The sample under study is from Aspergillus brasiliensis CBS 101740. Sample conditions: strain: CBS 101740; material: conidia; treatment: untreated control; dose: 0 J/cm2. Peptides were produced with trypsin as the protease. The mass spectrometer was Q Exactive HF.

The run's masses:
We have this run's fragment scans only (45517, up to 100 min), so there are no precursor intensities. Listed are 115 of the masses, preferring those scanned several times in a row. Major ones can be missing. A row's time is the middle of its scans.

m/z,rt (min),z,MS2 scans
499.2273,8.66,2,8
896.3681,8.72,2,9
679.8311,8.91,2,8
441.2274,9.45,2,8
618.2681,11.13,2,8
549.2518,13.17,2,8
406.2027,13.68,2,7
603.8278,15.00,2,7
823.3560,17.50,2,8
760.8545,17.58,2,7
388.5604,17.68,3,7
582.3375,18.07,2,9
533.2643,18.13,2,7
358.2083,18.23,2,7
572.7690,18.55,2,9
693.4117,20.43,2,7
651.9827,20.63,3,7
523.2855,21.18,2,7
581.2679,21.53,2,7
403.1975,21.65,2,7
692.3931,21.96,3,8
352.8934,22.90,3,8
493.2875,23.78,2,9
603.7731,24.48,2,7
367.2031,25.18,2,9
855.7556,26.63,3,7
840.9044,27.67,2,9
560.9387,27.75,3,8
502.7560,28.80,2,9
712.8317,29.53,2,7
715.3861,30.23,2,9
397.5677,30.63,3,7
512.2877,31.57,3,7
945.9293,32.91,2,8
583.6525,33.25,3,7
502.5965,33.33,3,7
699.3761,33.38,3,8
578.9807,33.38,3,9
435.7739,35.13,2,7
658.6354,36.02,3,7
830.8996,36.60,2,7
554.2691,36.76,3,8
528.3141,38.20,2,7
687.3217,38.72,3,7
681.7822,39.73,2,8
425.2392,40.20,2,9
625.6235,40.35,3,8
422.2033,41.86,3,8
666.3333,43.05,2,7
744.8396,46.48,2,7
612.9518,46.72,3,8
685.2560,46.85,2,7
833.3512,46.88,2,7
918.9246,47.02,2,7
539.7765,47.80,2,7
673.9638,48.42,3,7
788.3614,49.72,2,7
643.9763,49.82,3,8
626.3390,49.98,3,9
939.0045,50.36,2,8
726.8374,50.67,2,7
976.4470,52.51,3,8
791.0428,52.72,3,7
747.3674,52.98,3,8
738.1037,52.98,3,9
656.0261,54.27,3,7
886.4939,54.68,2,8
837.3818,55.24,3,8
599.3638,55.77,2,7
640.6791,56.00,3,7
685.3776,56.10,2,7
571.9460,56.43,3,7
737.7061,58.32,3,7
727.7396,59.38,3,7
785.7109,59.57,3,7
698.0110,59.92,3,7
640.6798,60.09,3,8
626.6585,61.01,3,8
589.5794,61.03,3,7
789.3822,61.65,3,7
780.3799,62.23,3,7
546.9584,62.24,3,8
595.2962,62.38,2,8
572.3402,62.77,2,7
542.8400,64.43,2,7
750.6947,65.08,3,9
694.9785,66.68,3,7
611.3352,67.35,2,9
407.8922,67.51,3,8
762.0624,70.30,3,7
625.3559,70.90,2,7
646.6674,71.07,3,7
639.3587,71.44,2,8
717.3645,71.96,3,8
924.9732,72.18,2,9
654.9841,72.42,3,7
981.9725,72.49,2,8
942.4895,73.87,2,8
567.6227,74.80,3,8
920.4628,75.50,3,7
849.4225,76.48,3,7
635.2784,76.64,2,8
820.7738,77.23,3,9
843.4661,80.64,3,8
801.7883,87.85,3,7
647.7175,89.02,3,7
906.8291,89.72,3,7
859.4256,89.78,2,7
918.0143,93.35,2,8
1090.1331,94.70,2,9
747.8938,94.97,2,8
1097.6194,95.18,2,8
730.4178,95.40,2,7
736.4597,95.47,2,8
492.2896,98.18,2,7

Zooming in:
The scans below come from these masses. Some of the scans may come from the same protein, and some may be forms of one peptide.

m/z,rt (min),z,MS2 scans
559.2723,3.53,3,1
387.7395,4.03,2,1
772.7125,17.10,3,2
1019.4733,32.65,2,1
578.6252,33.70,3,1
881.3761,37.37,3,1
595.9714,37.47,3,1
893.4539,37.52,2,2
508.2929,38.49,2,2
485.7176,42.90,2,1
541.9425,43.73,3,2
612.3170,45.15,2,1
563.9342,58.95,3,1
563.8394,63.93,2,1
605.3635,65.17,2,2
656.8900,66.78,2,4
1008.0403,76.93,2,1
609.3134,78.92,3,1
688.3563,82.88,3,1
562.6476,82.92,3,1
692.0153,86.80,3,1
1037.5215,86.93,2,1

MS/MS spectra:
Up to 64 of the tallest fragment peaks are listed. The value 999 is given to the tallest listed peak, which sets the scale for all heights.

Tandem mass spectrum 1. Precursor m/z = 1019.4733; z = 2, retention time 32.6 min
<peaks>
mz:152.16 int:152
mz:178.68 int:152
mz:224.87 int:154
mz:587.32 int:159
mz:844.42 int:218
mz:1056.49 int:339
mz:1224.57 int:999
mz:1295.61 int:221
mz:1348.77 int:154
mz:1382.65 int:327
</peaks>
Interpretation: AEDTPAASAPAPDAGEPSVER
Chance of being right: 0.90
Protein: PWWP domain-containing protein (ASPBRDRAFT_30009, A0A1L9UIT6)
Marked peaks: 587.32 y5 | 844.42 y8 | 1056.49 y10 | 1224.57 y12 | 1295.61 y13 | 1382.65 y14

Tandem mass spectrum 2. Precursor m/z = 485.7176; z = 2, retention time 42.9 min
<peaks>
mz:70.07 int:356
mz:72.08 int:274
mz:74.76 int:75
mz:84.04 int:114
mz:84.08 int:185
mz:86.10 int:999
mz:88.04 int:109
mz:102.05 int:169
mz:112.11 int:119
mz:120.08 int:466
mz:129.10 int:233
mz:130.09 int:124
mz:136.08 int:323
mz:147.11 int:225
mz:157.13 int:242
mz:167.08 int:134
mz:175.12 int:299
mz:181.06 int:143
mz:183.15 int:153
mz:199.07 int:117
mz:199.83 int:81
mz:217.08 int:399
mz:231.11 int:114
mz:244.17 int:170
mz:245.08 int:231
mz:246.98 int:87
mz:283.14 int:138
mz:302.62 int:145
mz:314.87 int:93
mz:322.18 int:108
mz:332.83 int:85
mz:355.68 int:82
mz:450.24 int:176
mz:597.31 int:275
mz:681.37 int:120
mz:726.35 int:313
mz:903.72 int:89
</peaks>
Interpretation: DEEFQFR
Chance of being right: 0.99
Protein: PWWP domain-containing protein (ASPBRDRAFT_30009, A0A1L9UIT6)
Marked peaks: 175.12 y1 | 322.18 y2 | 450.24 y3 | 597.31 y4 | 726.35 y5 | 245.08 b2 | 88.04 a1 | 217.08 a2 | 84.04 imm. E-H2O | 102.05 imm. E | 120.08 imm. F

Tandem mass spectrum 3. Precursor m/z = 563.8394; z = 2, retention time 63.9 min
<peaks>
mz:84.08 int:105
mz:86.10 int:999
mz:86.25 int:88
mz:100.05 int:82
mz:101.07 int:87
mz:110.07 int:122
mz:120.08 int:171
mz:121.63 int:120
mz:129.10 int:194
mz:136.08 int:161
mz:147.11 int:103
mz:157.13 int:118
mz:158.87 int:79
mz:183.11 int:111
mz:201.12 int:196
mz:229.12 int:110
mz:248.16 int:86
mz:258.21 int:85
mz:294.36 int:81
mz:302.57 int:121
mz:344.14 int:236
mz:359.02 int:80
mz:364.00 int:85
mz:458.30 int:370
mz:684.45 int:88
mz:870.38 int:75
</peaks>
Interpretation: LDDVLLPITK
Chance of being right: 0.99
Protein: ubiquitinyl hydrolase 1 (ASPBRDRAFT_157239, A0A1L9UCI2)
Marked peaks: 147.11 y1 | 248.16 y2 | 458.30 y4 | 229.12 b2 | 344.14 b3 | 129.10 y1-H2O | 201.12 a2 | 84.08 imm. K-NH3 | 86.10 imm. L/I

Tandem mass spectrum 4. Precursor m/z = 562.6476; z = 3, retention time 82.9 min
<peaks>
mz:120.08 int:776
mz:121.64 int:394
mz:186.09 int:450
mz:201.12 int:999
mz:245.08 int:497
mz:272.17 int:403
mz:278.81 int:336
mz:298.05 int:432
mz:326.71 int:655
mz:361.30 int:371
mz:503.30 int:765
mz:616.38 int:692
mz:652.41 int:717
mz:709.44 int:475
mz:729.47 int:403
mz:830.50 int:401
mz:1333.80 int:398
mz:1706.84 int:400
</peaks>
Interpretation: ANVTPEMLTLLSQLR
Chance of being right: 0.90
Protein: Phosphomannomutase (ASPBRDRAFT_56532, A0A1L9UGP3)
Marked peaks: 503.30 y4 | 616.38 y5 | 729.47 y6 | 830.50 y7 | 186.09 b2

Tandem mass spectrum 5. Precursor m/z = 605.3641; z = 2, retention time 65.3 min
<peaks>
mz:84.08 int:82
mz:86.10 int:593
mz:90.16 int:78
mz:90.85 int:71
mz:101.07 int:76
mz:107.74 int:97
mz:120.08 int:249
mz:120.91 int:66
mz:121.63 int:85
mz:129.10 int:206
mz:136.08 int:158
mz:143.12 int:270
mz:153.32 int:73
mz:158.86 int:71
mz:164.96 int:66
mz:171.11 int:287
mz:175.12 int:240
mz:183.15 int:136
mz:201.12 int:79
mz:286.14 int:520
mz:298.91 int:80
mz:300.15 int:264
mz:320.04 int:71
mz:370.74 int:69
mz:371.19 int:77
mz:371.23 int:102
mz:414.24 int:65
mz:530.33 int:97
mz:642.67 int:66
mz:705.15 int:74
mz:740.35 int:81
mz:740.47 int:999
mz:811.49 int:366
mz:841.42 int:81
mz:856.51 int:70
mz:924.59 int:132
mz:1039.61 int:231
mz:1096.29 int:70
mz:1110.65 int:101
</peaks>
Interpretation: VADLAPIILER
Chance of being right: 0.99
Protein: ubiquitinyl hydrolase 1 (ASPBRDRAFT_157239, A0A1L9UCI2)
Marked peaks: 175.12 y1 | 530.33 y4 | 740.47 y6 | 370.74 y6++ | 811.49 y7 | 924.59 y8 | 1039.61 y9 | 1110.65 y10 | 171.11 b2 | 286.14 b3 | 143.12 a2 | 300.15 internal ADL | 86.10 imm. L/I

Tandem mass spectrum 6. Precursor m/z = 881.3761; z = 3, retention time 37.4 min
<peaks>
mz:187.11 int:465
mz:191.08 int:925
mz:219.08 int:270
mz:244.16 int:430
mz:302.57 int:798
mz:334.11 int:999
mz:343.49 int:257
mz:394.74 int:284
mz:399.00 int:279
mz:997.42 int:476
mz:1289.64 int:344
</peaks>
Interpretation: SMDVVDDEDVDMDEADEETKKPK at M+2
Chance of being right: 0.60
Protein: PWWP domain-containing protein (ASPBRDRAFT_30009, A0A1L9UIT6), if the peptide is right
Marked peaks: 244.16 y2 | 997.42 y17++ | 219.08 b2 | 334.11 b3 | 191.08 a2

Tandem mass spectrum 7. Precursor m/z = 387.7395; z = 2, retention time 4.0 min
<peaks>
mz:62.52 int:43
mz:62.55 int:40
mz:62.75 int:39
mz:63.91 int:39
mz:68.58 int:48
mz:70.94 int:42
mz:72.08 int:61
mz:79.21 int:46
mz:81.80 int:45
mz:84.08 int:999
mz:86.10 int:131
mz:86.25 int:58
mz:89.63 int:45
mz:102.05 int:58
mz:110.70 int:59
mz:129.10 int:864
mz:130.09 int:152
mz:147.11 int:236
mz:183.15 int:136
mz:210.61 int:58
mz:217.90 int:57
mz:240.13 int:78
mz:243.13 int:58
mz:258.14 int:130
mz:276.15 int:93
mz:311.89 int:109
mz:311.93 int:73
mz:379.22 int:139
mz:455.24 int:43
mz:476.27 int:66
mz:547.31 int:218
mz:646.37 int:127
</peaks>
Interpretation: KVASLEK
Chance of being right: 0.95
Protein: Small ribosomal subunit protein uS10 domain-containing protein (ASPBRDRAFT_42462, A0A1L9UM08)
Marked peaks: 147.11 y1 | 276.15 y2 | 476.27 y4 | 547.31 y5 | 646.37 y6 | 129.10 y1-H2O | 130.09 y1-NH3 | 258.14 y2-H2O | 379.22 precursor-NH3++ | 72.08 imm. V | 84.08 imm. K-NH3 | 86.10 imm. L/I | 102.05 imm. E

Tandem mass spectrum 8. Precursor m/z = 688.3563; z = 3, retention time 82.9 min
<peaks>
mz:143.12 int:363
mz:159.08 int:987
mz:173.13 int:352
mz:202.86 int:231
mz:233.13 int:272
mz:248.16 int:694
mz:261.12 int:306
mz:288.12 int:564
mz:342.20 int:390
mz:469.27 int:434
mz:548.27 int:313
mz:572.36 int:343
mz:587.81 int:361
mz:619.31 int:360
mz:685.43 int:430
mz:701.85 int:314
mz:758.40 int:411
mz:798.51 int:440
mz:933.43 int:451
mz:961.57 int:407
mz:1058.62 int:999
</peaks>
Interpretation: SAEFLLDLLKNAEANADTK
Chance of being right: 0.90
Protein: Large ribosomal subunit protein uL22 (ASPBRDRAFT_63028, A0A1L9URT7)
Marked peaks: 248.16 y2 | 619.31 y6 | 933.43 y9 | 587.81 y11++ | 159.08 b2 | 288.12 b3 | 548.27 b5 | 342.20 internal LLD

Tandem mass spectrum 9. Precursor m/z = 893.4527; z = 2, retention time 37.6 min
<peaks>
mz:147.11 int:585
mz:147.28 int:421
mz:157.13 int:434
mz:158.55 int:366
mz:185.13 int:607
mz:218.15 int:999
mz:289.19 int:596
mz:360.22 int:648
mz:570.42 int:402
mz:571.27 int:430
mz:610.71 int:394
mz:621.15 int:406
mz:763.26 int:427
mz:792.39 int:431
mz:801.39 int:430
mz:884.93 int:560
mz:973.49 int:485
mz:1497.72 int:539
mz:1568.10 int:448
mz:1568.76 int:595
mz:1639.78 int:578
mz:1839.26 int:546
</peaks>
Interpretation: ALEQEIEEREAQAAAK
Chance of being right: 0.90
Protein: PWWP domain-containing protein (ASPBRDRAFT_30009, A0A1L9UIT6)
Marked peaks: 147.11 y1 | 218.15 y2 | 289.19 y3 | 360.22 y4 | 973.49 y9 | 801.39 y14++ | 185.13 b2 | 571.27 b5 | 1497.72 b13 | 1568.76 b14 | 1639.78 b15 | 792.39 y14-H2O++ | 157.13 a2 | 884.93 precursor-NH3++

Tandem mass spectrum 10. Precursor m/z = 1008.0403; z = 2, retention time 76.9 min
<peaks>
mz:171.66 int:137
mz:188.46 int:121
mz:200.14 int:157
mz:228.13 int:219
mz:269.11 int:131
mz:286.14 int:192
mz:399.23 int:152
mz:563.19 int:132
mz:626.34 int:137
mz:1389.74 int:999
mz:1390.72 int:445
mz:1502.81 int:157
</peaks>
Interpretation: DAVLNLPTNSSLSVTLSQR
Chance of being right: 0.60
Protein: Diphosphomevalonate decarboxylase (ASPBRDRAFT_126926, A0A1L9UI63), if the peptide is right
Marked peaks: 1389.74 y13 | 1502.81 y14 | 286.14 b3 | 399.23 b4 | 626.34 b6 | 228.13 internal LN

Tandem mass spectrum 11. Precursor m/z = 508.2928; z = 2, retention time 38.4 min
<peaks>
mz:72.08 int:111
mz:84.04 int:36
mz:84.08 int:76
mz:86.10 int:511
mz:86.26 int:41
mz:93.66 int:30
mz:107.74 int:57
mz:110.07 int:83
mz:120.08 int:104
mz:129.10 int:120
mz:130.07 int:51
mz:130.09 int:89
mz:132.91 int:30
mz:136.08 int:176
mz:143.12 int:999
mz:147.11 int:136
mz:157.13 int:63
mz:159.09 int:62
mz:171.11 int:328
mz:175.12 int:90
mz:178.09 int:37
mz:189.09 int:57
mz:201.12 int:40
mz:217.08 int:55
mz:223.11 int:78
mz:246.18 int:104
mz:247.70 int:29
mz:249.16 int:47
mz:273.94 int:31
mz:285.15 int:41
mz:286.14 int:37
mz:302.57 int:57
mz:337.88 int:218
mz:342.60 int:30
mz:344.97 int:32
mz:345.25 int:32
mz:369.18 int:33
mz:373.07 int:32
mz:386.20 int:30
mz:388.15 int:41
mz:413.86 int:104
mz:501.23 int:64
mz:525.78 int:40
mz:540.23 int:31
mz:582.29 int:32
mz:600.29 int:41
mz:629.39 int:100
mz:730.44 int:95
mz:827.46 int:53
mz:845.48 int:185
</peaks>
Interpretation: GLDTGNLVVK
Chance of being right: 0.99
Protein: Large ribosomal subunit protein uL22 (ASPBRDRAFT_63028, A0A1L9URT7)
Marked peaks: 147.11 y1 | 246.18 y2 | 345.25 y3 | 629.39 y6 | 730.44 y7 | 845.48 y8 | 171.11 b2 | 286.14 b3 | 129.10 y1-H2O | 130.09 y1-NH3 | 827.46 y8-H2O | 369.18 b4-H2O | 143.12 a2 | 189.09 internal DT-CO | 217.08 internal DT | 285.15 internal GNL | 386.20 internal TGNL | 72.08 imm. V | 84.08 imm. K-NH3 | 86.10 imm. L/I

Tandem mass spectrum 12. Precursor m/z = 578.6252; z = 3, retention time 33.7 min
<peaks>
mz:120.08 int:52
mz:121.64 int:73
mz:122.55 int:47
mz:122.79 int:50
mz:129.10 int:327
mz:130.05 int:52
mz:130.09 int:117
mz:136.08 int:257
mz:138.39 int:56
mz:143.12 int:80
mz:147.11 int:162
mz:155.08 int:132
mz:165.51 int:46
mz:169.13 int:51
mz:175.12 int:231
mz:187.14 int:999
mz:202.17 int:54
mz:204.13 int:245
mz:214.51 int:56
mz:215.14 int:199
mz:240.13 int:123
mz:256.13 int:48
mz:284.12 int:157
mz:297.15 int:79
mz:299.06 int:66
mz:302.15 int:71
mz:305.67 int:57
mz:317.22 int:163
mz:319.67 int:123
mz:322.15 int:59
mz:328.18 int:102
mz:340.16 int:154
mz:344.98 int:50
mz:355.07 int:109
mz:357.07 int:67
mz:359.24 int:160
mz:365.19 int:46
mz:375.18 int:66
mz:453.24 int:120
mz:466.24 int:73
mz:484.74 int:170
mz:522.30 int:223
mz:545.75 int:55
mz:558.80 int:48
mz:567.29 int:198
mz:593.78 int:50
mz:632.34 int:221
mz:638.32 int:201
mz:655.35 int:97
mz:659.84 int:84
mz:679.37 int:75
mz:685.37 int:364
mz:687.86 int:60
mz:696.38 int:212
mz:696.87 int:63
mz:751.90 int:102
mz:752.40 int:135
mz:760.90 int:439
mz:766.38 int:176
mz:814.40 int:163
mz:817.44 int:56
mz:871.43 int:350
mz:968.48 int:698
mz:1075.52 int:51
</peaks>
Interpretation: TTHLNAQPGEYYLAR
Chance of being right: 0.99
Protein: PWWP domain-containing protein (ASPBRDRAFT_30009, A0A1L9UIT6)
Marked peaks: 175.12 y1 | 359.24 y3 | 522.30 y4 | 685.37 y5 | 814.40 y6 | 871.43 y7 | 968.48 y8 | 484.74 y8++ | 340.16 b3 | 453.24 b4 | 567.29 b5 | 638.32 b6 | 319.67 b6++ | 766.38 b7 | 322.15 b3-H2O | 375.18 b7-NH3++ | 284.12 internal PGE | 297.15 internal AQP | 365.19 internal HLN | 136.08 imm. Y

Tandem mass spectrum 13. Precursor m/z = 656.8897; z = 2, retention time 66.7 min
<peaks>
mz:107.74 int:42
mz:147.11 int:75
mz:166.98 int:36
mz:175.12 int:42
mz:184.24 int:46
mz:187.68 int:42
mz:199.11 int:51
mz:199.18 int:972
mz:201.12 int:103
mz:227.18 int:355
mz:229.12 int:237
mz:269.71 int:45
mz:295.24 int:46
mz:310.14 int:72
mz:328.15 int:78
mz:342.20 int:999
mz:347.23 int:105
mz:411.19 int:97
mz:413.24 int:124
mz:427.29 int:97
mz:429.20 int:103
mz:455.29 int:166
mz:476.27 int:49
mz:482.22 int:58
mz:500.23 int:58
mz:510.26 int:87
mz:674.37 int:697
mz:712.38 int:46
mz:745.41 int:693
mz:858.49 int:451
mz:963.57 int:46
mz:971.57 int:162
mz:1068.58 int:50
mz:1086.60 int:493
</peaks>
Interpretation: LIDLLAPTETVK
Chance of being right: 0.99
Protein: Small ribosomal subunit protein uS10 domain-containing protein (ASPBRDRAFT_42462, A0A1L9UM08)
Marked peaks: 147.11 y1 | 347.23 y3 | 476.27 y4 | 674.37 y6 | 745.41 y7 | 858.49 y8 | 971.57 y9 | 1086.60 y10 | 227.18 b2 | 342.20 b3 | 455.29 b4 | 1068.58 y10-H2O | 199.18 a2 | 427.29 a4 | 199.11 internal PT | 201.12 internal TV | 229.12 internal ID | 310.14 internal PTE-H2O | 328.15 internal PTE | 413.24 internal DLLA | 429.20 internal PTET

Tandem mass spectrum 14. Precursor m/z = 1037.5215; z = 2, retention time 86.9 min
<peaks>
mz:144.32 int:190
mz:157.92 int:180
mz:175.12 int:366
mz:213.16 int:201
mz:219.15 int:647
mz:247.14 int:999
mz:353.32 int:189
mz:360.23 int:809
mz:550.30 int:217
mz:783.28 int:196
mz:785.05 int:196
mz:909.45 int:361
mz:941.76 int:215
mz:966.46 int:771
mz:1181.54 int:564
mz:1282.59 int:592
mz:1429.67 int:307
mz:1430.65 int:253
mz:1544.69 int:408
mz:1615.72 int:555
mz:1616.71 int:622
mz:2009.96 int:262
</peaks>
Interpretation: FVIVADFTSQGPFDDIFR
Chance of being right: 0.99
Protein: NAD-dependent epimerase/dehydratase domain-containing protein (ASPBRDRAFT_666527, A0A1L9U3A9)
Marked peaks: 175.12 y1 | 550.30 y4 | 909.45 y7 | 966.46 y8 | 1181.54 y10 | 1282.59 y11 | 1429.67 y12 | 1544.69 y13 | 1615.72 y14 | 247.14 b2 | 360.23 b3 | 219.15 a2 | 213.16 internal VI | 1616.71 y14 iso1

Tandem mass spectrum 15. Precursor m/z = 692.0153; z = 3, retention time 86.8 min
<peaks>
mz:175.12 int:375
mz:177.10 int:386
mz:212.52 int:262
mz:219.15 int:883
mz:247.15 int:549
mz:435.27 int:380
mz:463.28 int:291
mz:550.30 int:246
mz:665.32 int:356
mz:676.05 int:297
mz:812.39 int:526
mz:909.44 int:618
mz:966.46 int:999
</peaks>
Same neutral mass as scan 14, at another charge and at about the same time. The peaks in common include that scan's b2, y1, y4, y7 and y8.
Interpretation: FVIVADFTSQGPFDDIFR
Chance of being right: 0.90
Protein: NAD-dependent epimerase/dehydratase domain-containing protein (ASPBRDRAFT_666527, A0A1L9U3A9)
Marked peaks: 175.12 y1 | 435.27 y3 | 550.30 y4 | 665.32 y5 | 812.39 y6 | 909.44 y7 | 966.46 y8 | 247.15 b2 | 219.15 a2

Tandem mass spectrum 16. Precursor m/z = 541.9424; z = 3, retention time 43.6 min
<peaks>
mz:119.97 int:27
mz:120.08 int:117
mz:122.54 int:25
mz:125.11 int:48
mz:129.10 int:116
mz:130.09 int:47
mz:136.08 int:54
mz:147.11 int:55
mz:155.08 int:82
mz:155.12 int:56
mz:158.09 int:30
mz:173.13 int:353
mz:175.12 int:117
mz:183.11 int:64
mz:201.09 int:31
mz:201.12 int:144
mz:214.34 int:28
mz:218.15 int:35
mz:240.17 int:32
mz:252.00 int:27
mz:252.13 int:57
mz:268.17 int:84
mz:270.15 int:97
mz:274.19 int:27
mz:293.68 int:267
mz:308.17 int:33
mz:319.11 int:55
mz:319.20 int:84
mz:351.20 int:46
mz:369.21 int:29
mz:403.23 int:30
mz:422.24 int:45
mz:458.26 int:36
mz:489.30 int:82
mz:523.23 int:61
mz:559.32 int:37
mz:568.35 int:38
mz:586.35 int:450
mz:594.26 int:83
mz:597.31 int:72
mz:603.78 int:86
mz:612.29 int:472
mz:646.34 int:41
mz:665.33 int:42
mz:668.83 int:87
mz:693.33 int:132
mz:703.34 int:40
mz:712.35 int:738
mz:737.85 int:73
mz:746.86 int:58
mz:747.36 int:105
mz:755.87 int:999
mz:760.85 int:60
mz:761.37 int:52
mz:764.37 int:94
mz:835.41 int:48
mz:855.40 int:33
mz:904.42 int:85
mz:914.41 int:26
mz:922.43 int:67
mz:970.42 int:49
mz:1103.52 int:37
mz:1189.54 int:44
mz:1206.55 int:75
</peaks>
Interpretation: LSSIPRDEEFQFR
Chance of being right: 0.99
Protein: PWWP domain-containing protein (ASPBRDRAFT_30009, A0A1L9UIT6)
Marked peaks: 175.12 y1 | 597.31 y4 | 855.40 y6 | 970.42 y7 | 612.29 y9++ | 668.83 y10++ | 712.35 y11++ | 755.87 y12++ | 201.12 b2 | 158.09 y1-NH3 | 1206.55 y9-NH3 | 603.78 y9-NH3++ | 703.34 y11-H2O++ | 746.86 y12-H2O++ | 747.36 y12-NH3++ | 183.11 b2-H2O | 270.15 b3-H2O | 173.13 a2 | 120.08 imm. F
Another precursor seems to contribute: GNDVHAVAASLPGITAK/3 at m/z 540.96, with 147.11 y1 | 218.15 y2 | 319.20 y3 | 489.30 y5 | 523.23 b5 | 586.35 y6 | 594.26 b6 | 693.33 b7 | 764.37 b8 | 835.41 b9 | 922.43 b10

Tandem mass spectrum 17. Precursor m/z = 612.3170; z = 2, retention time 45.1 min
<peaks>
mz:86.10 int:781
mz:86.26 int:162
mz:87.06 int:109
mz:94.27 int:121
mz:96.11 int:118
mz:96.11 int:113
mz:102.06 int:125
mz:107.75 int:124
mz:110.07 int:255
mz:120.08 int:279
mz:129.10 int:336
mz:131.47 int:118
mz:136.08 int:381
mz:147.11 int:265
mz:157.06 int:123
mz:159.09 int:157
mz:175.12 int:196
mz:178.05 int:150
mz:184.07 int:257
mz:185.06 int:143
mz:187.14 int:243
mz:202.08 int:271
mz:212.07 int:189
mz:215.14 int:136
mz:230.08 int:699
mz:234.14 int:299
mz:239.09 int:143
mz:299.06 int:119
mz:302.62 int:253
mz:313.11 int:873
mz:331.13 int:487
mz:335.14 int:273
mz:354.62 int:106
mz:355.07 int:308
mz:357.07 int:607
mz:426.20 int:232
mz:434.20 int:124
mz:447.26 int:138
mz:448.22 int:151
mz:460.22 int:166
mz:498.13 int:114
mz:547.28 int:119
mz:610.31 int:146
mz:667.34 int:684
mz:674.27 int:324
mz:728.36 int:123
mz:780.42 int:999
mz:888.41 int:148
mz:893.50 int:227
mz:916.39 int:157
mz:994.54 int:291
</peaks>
Interpretation: NETVLGYNVSK
Chance of being right: 0.98
Protein: NAD-dependent epimerase/dehydratase domain-containing protein (ASPBRDRAFT_666527, A0A1L9U3A9)
Marked peaks: 147.11 y1 | 234.14 y2 | 447.26 y4 | 667.34 y6 | 780.42 y7 | 129.10 y1-H2O | 426.20 b4-H2O | 87.06 a1 | 335.14 internal GYN | 434.20 internal GYNV | 448.22 internal LGYN | 86.10 imm. L/I | 102.06 imm. E | 136.08 imm. Y

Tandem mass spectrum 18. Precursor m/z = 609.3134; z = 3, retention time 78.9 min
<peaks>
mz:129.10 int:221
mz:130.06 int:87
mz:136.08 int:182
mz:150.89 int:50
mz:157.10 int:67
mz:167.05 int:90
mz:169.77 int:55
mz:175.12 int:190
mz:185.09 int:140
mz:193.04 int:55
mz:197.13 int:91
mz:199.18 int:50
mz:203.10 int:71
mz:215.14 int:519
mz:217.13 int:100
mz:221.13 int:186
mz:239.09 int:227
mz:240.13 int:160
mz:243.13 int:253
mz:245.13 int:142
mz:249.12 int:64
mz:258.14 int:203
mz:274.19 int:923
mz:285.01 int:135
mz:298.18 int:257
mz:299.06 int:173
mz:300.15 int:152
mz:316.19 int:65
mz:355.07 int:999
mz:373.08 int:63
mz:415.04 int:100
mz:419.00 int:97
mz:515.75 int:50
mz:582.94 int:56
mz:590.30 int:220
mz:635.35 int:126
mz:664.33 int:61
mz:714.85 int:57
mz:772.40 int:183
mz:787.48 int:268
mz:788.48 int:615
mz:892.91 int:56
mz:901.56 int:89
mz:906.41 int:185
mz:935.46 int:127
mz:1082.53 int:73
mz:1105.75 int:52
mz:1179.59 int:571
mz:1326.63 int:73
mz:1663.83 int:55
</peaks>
Interpretation: IEGVTFPFYHFVDVR
Chance of being right: 0.99
Protein: NAD-dependent epimerase/dehydratase domain-containing protein (ASPBRDRAFT_666527, A0A1L9U3A9)
Marked peaks: 175.12 y1 | 274.19 y2 | 635.35 y5 | 772.40 y6 | 935.46 y7 | 1082.53 y8 | 1179.59 y9 | 590.30 y9++ | 243.13 b2 | 300.15 b3 | 215.14 a2 | 240.13 internal GVT-H2O | 258.14 internal GVT | 136.08 imm. Y

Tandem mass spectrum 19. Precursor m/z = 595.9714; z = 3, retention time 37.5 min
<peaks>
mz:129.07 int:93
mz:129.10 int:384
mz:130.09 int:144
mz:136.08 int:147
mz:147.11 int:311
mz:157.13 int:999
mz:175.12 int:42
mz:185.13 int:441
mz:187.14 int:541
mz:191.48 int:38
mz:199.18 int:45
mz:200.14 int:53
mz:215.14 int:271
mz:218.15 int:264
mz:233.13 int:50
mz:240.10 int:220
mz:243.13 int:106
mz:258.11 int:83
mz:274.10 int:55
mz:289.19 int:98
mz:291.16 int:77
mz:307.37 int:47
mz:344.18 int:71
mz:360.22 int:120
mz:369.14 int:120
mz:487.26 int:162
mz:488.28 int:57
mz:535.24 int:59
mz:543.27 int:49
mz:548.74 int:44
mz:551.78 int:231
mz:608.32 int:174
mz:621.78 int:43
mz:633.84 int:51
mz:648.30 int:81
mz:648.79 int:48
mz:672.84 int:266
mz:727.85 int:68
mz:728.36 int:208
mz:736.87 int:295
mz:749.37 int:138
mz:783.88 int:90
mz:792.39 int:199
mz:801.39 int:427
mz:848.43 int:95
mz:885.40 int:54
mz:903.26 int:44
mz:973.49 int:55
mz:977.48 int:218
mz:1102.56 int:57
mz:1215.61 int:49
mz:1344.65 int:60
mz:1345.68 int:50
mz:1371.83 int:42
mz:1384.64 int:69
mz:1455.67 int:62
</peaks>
The same neutral mass as scan 9, at another charge and at about the same time. Recurring here: that scan's b2, y1, y2, y3, y4, y9 and y14++.
Interpretation: ALEQEIEEREAQAAAK
Chance of being right: 0.99
Protein: PWWP domain-containing protein (ASPBRDRAFT_30009, A0A1L9UIT6)
Marked peaks: 147.11 y1 | 218.15 y2 | 289.19 y3 | 360.22 y4 | 488.28 y5 | 973.49 y9 | 487.26 y9++ | 1102.56 y10 | 551.78 y10++ | 608.32 y11++ | 672.84 y12++ | 736.87 y13++ | 801.39 y14++ | 185.13 b2 | 749.37 b13++ | 129.10 y1-H2O | 130.09 y1-NH3 | 200.14 y2-H2O | 543.27 y10-NH3++ | 727.85 y13-H2O++ | 728.36 y13-NH3++ | 792.39 y14-H2O++ | 157.13 a2 | 215.14 internal LE-CO | 240.10 internal EQ-H2O | 243.13 internal LE | 258.11 internal EQ

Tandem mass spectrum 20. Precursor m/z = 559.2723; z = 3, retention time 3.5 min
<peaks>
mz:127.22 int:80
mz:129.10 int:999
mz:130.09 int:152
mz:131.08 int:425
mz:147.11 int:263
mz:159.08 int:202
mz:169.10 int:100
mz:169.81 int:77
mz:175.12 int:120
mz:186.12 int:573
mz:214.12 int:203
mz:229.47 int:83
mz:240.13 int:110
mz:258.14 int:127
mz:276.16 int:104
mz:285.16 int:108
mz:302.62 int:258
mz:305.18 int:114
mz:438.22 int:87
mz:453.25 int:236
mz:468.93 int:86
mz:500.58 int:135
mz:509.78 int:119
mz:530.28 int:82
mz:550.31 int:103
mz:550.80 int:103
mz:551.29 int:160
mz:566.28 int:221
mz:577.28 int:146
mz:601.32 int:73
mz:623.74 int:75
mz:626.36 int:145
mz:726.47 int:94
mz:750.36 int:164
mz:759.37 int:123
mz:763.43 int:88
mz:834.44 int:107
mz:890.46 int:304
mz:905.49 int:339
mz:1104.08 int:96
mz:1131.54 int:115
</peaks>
Interpretation: SAEEKPAEEKATEEK
Chance of being right: 0.90
Protein: PWWP domain-containing protein (ASPBRDRAFT_30009, A0A1L9UIT6)
Marked peaks: 147.11 y1 | 276.16 y2 | 577.28 y5 | 834.44 y7 | 1131.54 y10 | 566.28 y10++ | 759.37 y13++ | 159.08 b2 | 129.10 y1-H2O | 130.09 y1-NH3 | 258.14 y2-H2O | 750.36 y13-H2O++ | 131.08 a2
Another precursor seems to contribute: NVAAHHAISAK/2 at m/z 559.81, with 214.12 b2 | 285.16 b3 | 305.18 y3 | 626.36 y6 | 763.43 y7

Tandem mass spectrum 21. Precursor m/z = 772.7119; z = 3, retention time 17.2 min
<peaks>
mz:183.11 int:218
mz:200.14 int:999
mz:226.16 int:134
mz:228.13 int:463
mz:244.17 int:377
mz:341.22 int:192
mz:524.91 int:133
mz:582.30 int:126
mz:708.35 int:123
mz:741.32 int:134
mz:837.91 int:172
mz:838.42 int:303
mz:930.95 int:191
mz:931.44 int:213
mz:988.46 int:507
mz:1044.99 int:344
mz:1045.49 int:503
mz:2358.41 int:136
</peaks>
Interpretation: NLLDADTTGPSDDKEKEDKPK
Chance of being right: 0.90
Protein: PWWP domain-containing protein (ASPBRDRAFT_30009, A0A1L9UIT6)
Marked peaks: 244.17 y2 | 708.35 y12++ | 837.91 y15++ | 930.95 y17++ | 988.46 y18++ | 1044.99 y19++ | 228.13 b2 | 341.22 b3 | 226.16 y2-H2O | 200.14 a2 | 838.42 y15++ iso1 | 1045.49 y19++ iso1

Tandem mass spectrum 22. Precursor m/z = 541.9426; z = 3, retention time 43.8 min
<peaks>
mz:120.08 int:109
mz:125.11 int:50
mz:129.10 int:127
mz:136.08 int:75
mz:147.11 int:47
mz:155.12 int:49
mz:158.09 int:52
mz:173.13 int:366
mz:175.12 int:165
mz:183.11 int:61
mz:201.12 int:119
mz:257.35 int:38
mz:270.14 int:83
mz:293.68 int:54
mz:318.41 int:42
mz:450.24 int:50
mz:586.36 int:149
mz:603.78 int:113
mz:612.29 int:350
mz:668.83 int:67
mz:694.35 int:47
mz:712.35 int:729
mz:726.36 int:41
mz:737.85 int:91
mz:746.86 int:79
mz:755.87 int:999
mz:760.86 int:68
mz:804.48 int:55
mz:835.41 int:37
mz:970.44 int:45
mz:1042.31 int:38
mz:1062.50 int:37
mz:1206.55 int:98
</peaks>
The same precursor as scan 16 and at about the same time. Recurring here: scan 16's b2, y1, y9++, y10++, y11++ and y12++.
Interpretation: LSSIPRDEEFQFR
Chance of being right: 0.99
Protein: PWWP domain-containing protein (ASPBRDRAFT_30009, A0A1L9UIT6)
Marked peaks: 175.12 y1 | 450.24 y3 | 726.36 y5 | 612.29 y9++ | 668.83 y10++ | 712.35 y11++ | 755.87 y12++ | 201.12 b2 | 158.09 y1-NH3 | 1206.55 y9-NH3 | 603.78 y9-NH3++ | 746.86 y12-H2O++ | 183.11 b2-H2O | 270.14 b3-H2O | 173.13 a2 | 120.08 imm. F

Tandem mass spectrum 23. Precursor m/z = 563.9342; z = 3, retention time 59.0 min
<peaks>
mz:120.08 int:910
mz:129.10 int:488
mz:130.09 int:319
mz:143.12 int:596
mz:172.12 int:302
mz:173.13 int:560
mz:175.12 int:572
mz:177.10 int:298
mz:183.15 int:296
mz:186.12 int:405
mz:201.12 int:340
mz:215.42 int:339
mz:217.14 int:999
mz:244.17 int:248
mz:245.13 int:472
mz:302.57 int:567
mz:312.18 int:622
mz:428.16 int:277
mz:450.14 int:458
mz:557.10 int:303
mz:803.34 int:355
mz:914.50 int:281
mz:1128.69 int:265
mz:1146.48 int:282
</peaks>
Interpretation: MLVTVDEVFDNDHR
Chance of being right: 0.90
Protein: GOLD domain-containing protein (ASPBRDRAFT_66296, A0A1L9UI75)
Marked peaks: 175.12 y1 | 312.18 y2 | 803.34 y6 | 1146.48 y9 | 245.13 b2 | 217.14 a2 | 120.08 imm. F

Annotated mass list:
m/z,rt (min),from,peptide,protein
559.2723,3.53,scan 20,SAEEKPAEEKATEEK,PWWP domain-containing protein (A0A1L9UIT6)
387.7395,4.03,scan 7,KVASLEK,Small ribosomal subunit protein uS10 domain-containing protein (A0A1L9UM08)
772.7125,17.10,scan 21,NLLDADTTGPSDDKEKEDKPK,PWWP domain-containing protein (A0A1L9UIT6)
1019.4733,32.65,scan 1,AEDTPAASAPAPDAGEPSVER,PWWP domain-containing protein (A0A1L9UIT6)
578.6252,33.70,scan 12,TTHLNAQPGEYYLAR,PWWP domain-containing protein (A0A1L9UIT6)
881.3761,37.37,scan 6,SMDVVDDEDVDMDEADEETKKPK at M+2 (uncertain),"PWWP domain-containing protein (A0A1L9UIT6), if the peptide is right"
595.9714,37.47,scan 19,ALEQEIEEREAQAAAK,PWWP domain-containing protein (A0A1L9UIT6)
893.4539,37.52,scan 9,ALEQEIEEREAQAAAK,PWWP domain-containing protein (A0A1L9UIT6)
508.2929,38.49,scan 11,GLDTGNLVVK,Large ribosomal subunit protein uL22 (A0A1L9URT7)
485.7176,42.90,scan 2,DEEFQFR,PWWP domain-containing protein (A0A1L9UIT6)
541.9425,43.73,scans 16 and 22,LSSIPRDEEFQFR,PWWP domain-containing protein (A0A1L9UIT6)
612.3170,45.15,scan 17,NETVLGYNVSK,NAD-dependent epimerase/dehydratase domain-containing protein (A0A1L9U3A9)
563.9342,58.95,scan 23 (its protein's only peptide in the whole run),MLVTVDEVFDNDHR,GOLD domain-containing protein (A0A1L9UI75) (rests on one peptide)
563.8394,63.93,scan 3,LDDVLLPITK,ubiquitinyl hydrolase 1 (A0A1L9UCI2)
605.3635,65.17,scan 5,VADLAPIILER,ubiquitinyl hydrolase 1 (A0A1L9UCI2)
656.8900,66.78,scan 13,LIDLLAPTETVK,Small ribosomal subunit protein uS10 domain-containing protein (A0A1L9UM08)
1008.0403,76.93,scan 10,DAVLNLPTNSSLSVTLSQR (uncertain),"Diphosphomevalonate decarboxylase (A0A1L9UI63), if the peptide is right"
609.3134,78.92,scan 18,IEGVTFPFYHFVDVR,NAD-dependent epimerase/dehydratase domain-containing protein (A0A1L9U3A9)
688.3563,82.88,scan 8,SAEFLLDLLKNAEANADTK,Large ribosomal subunit protein uL22 (A0A1L9URT7)
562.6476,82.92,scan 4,ANVTPEMLTLLSQLR,Phosphomannomutase (A0A1L9UGP3)
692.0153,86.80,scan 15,FVIVADFTSQGPFDDIFR,NAD-dependent epimerase/dehydratase domain-containing protein (A0A1L9U3A9)
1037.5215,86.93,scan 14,FVIVADFTSQGPFDDIFR,NAD-dependent epimerase/dehydratase domain-containing protein (A0A1L9U3A9)

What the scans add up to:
- Scans 1, 2, 9, 12, 16, 19, 20, 21 and 22: 7 peptides of PWWP domain-containing protein (ASPBRDRAFT_30009, A0A1L9UIT6). These scans cover residues 2-22, 161-175, 306-321, 513-525, 537-557 and 647-661 of its 667 residues. Scan 6 may belong here too.
- Scans 3 and 5: 2 peptides of ubiquitinyl hydrolase 1 (ASPBRDRAFT_157239, A0A1L9UCI2). These scans cover residues 536-545 and 728-738 of its 1114 residues.
- Scans 7 and 13: 2 peptides of Small ribosomal subunit protein uS10 domain-containing protein (ASPBRDRAFT_42462, A0A1L9UM08). These scans cover residues 27-33 and 87-98 of its 116 residues.
- Scans 8 and 11: 2 peptides of Large ribosomal subunit protein uL22 (ASPBRDRAFT_63028, A0A1L9URT7). These scans cover residues 206-234 of its 305 residues.
- Scans 14, 15, 17 and 18: 3 peptides of NAD-dependent epimerase/dehydratase domain-containing protein (ASPBRDRAFT_666527, A0A1L9U3A9). These scans cover residues 60-77, 170-180 and 241-255 of its 361 residues.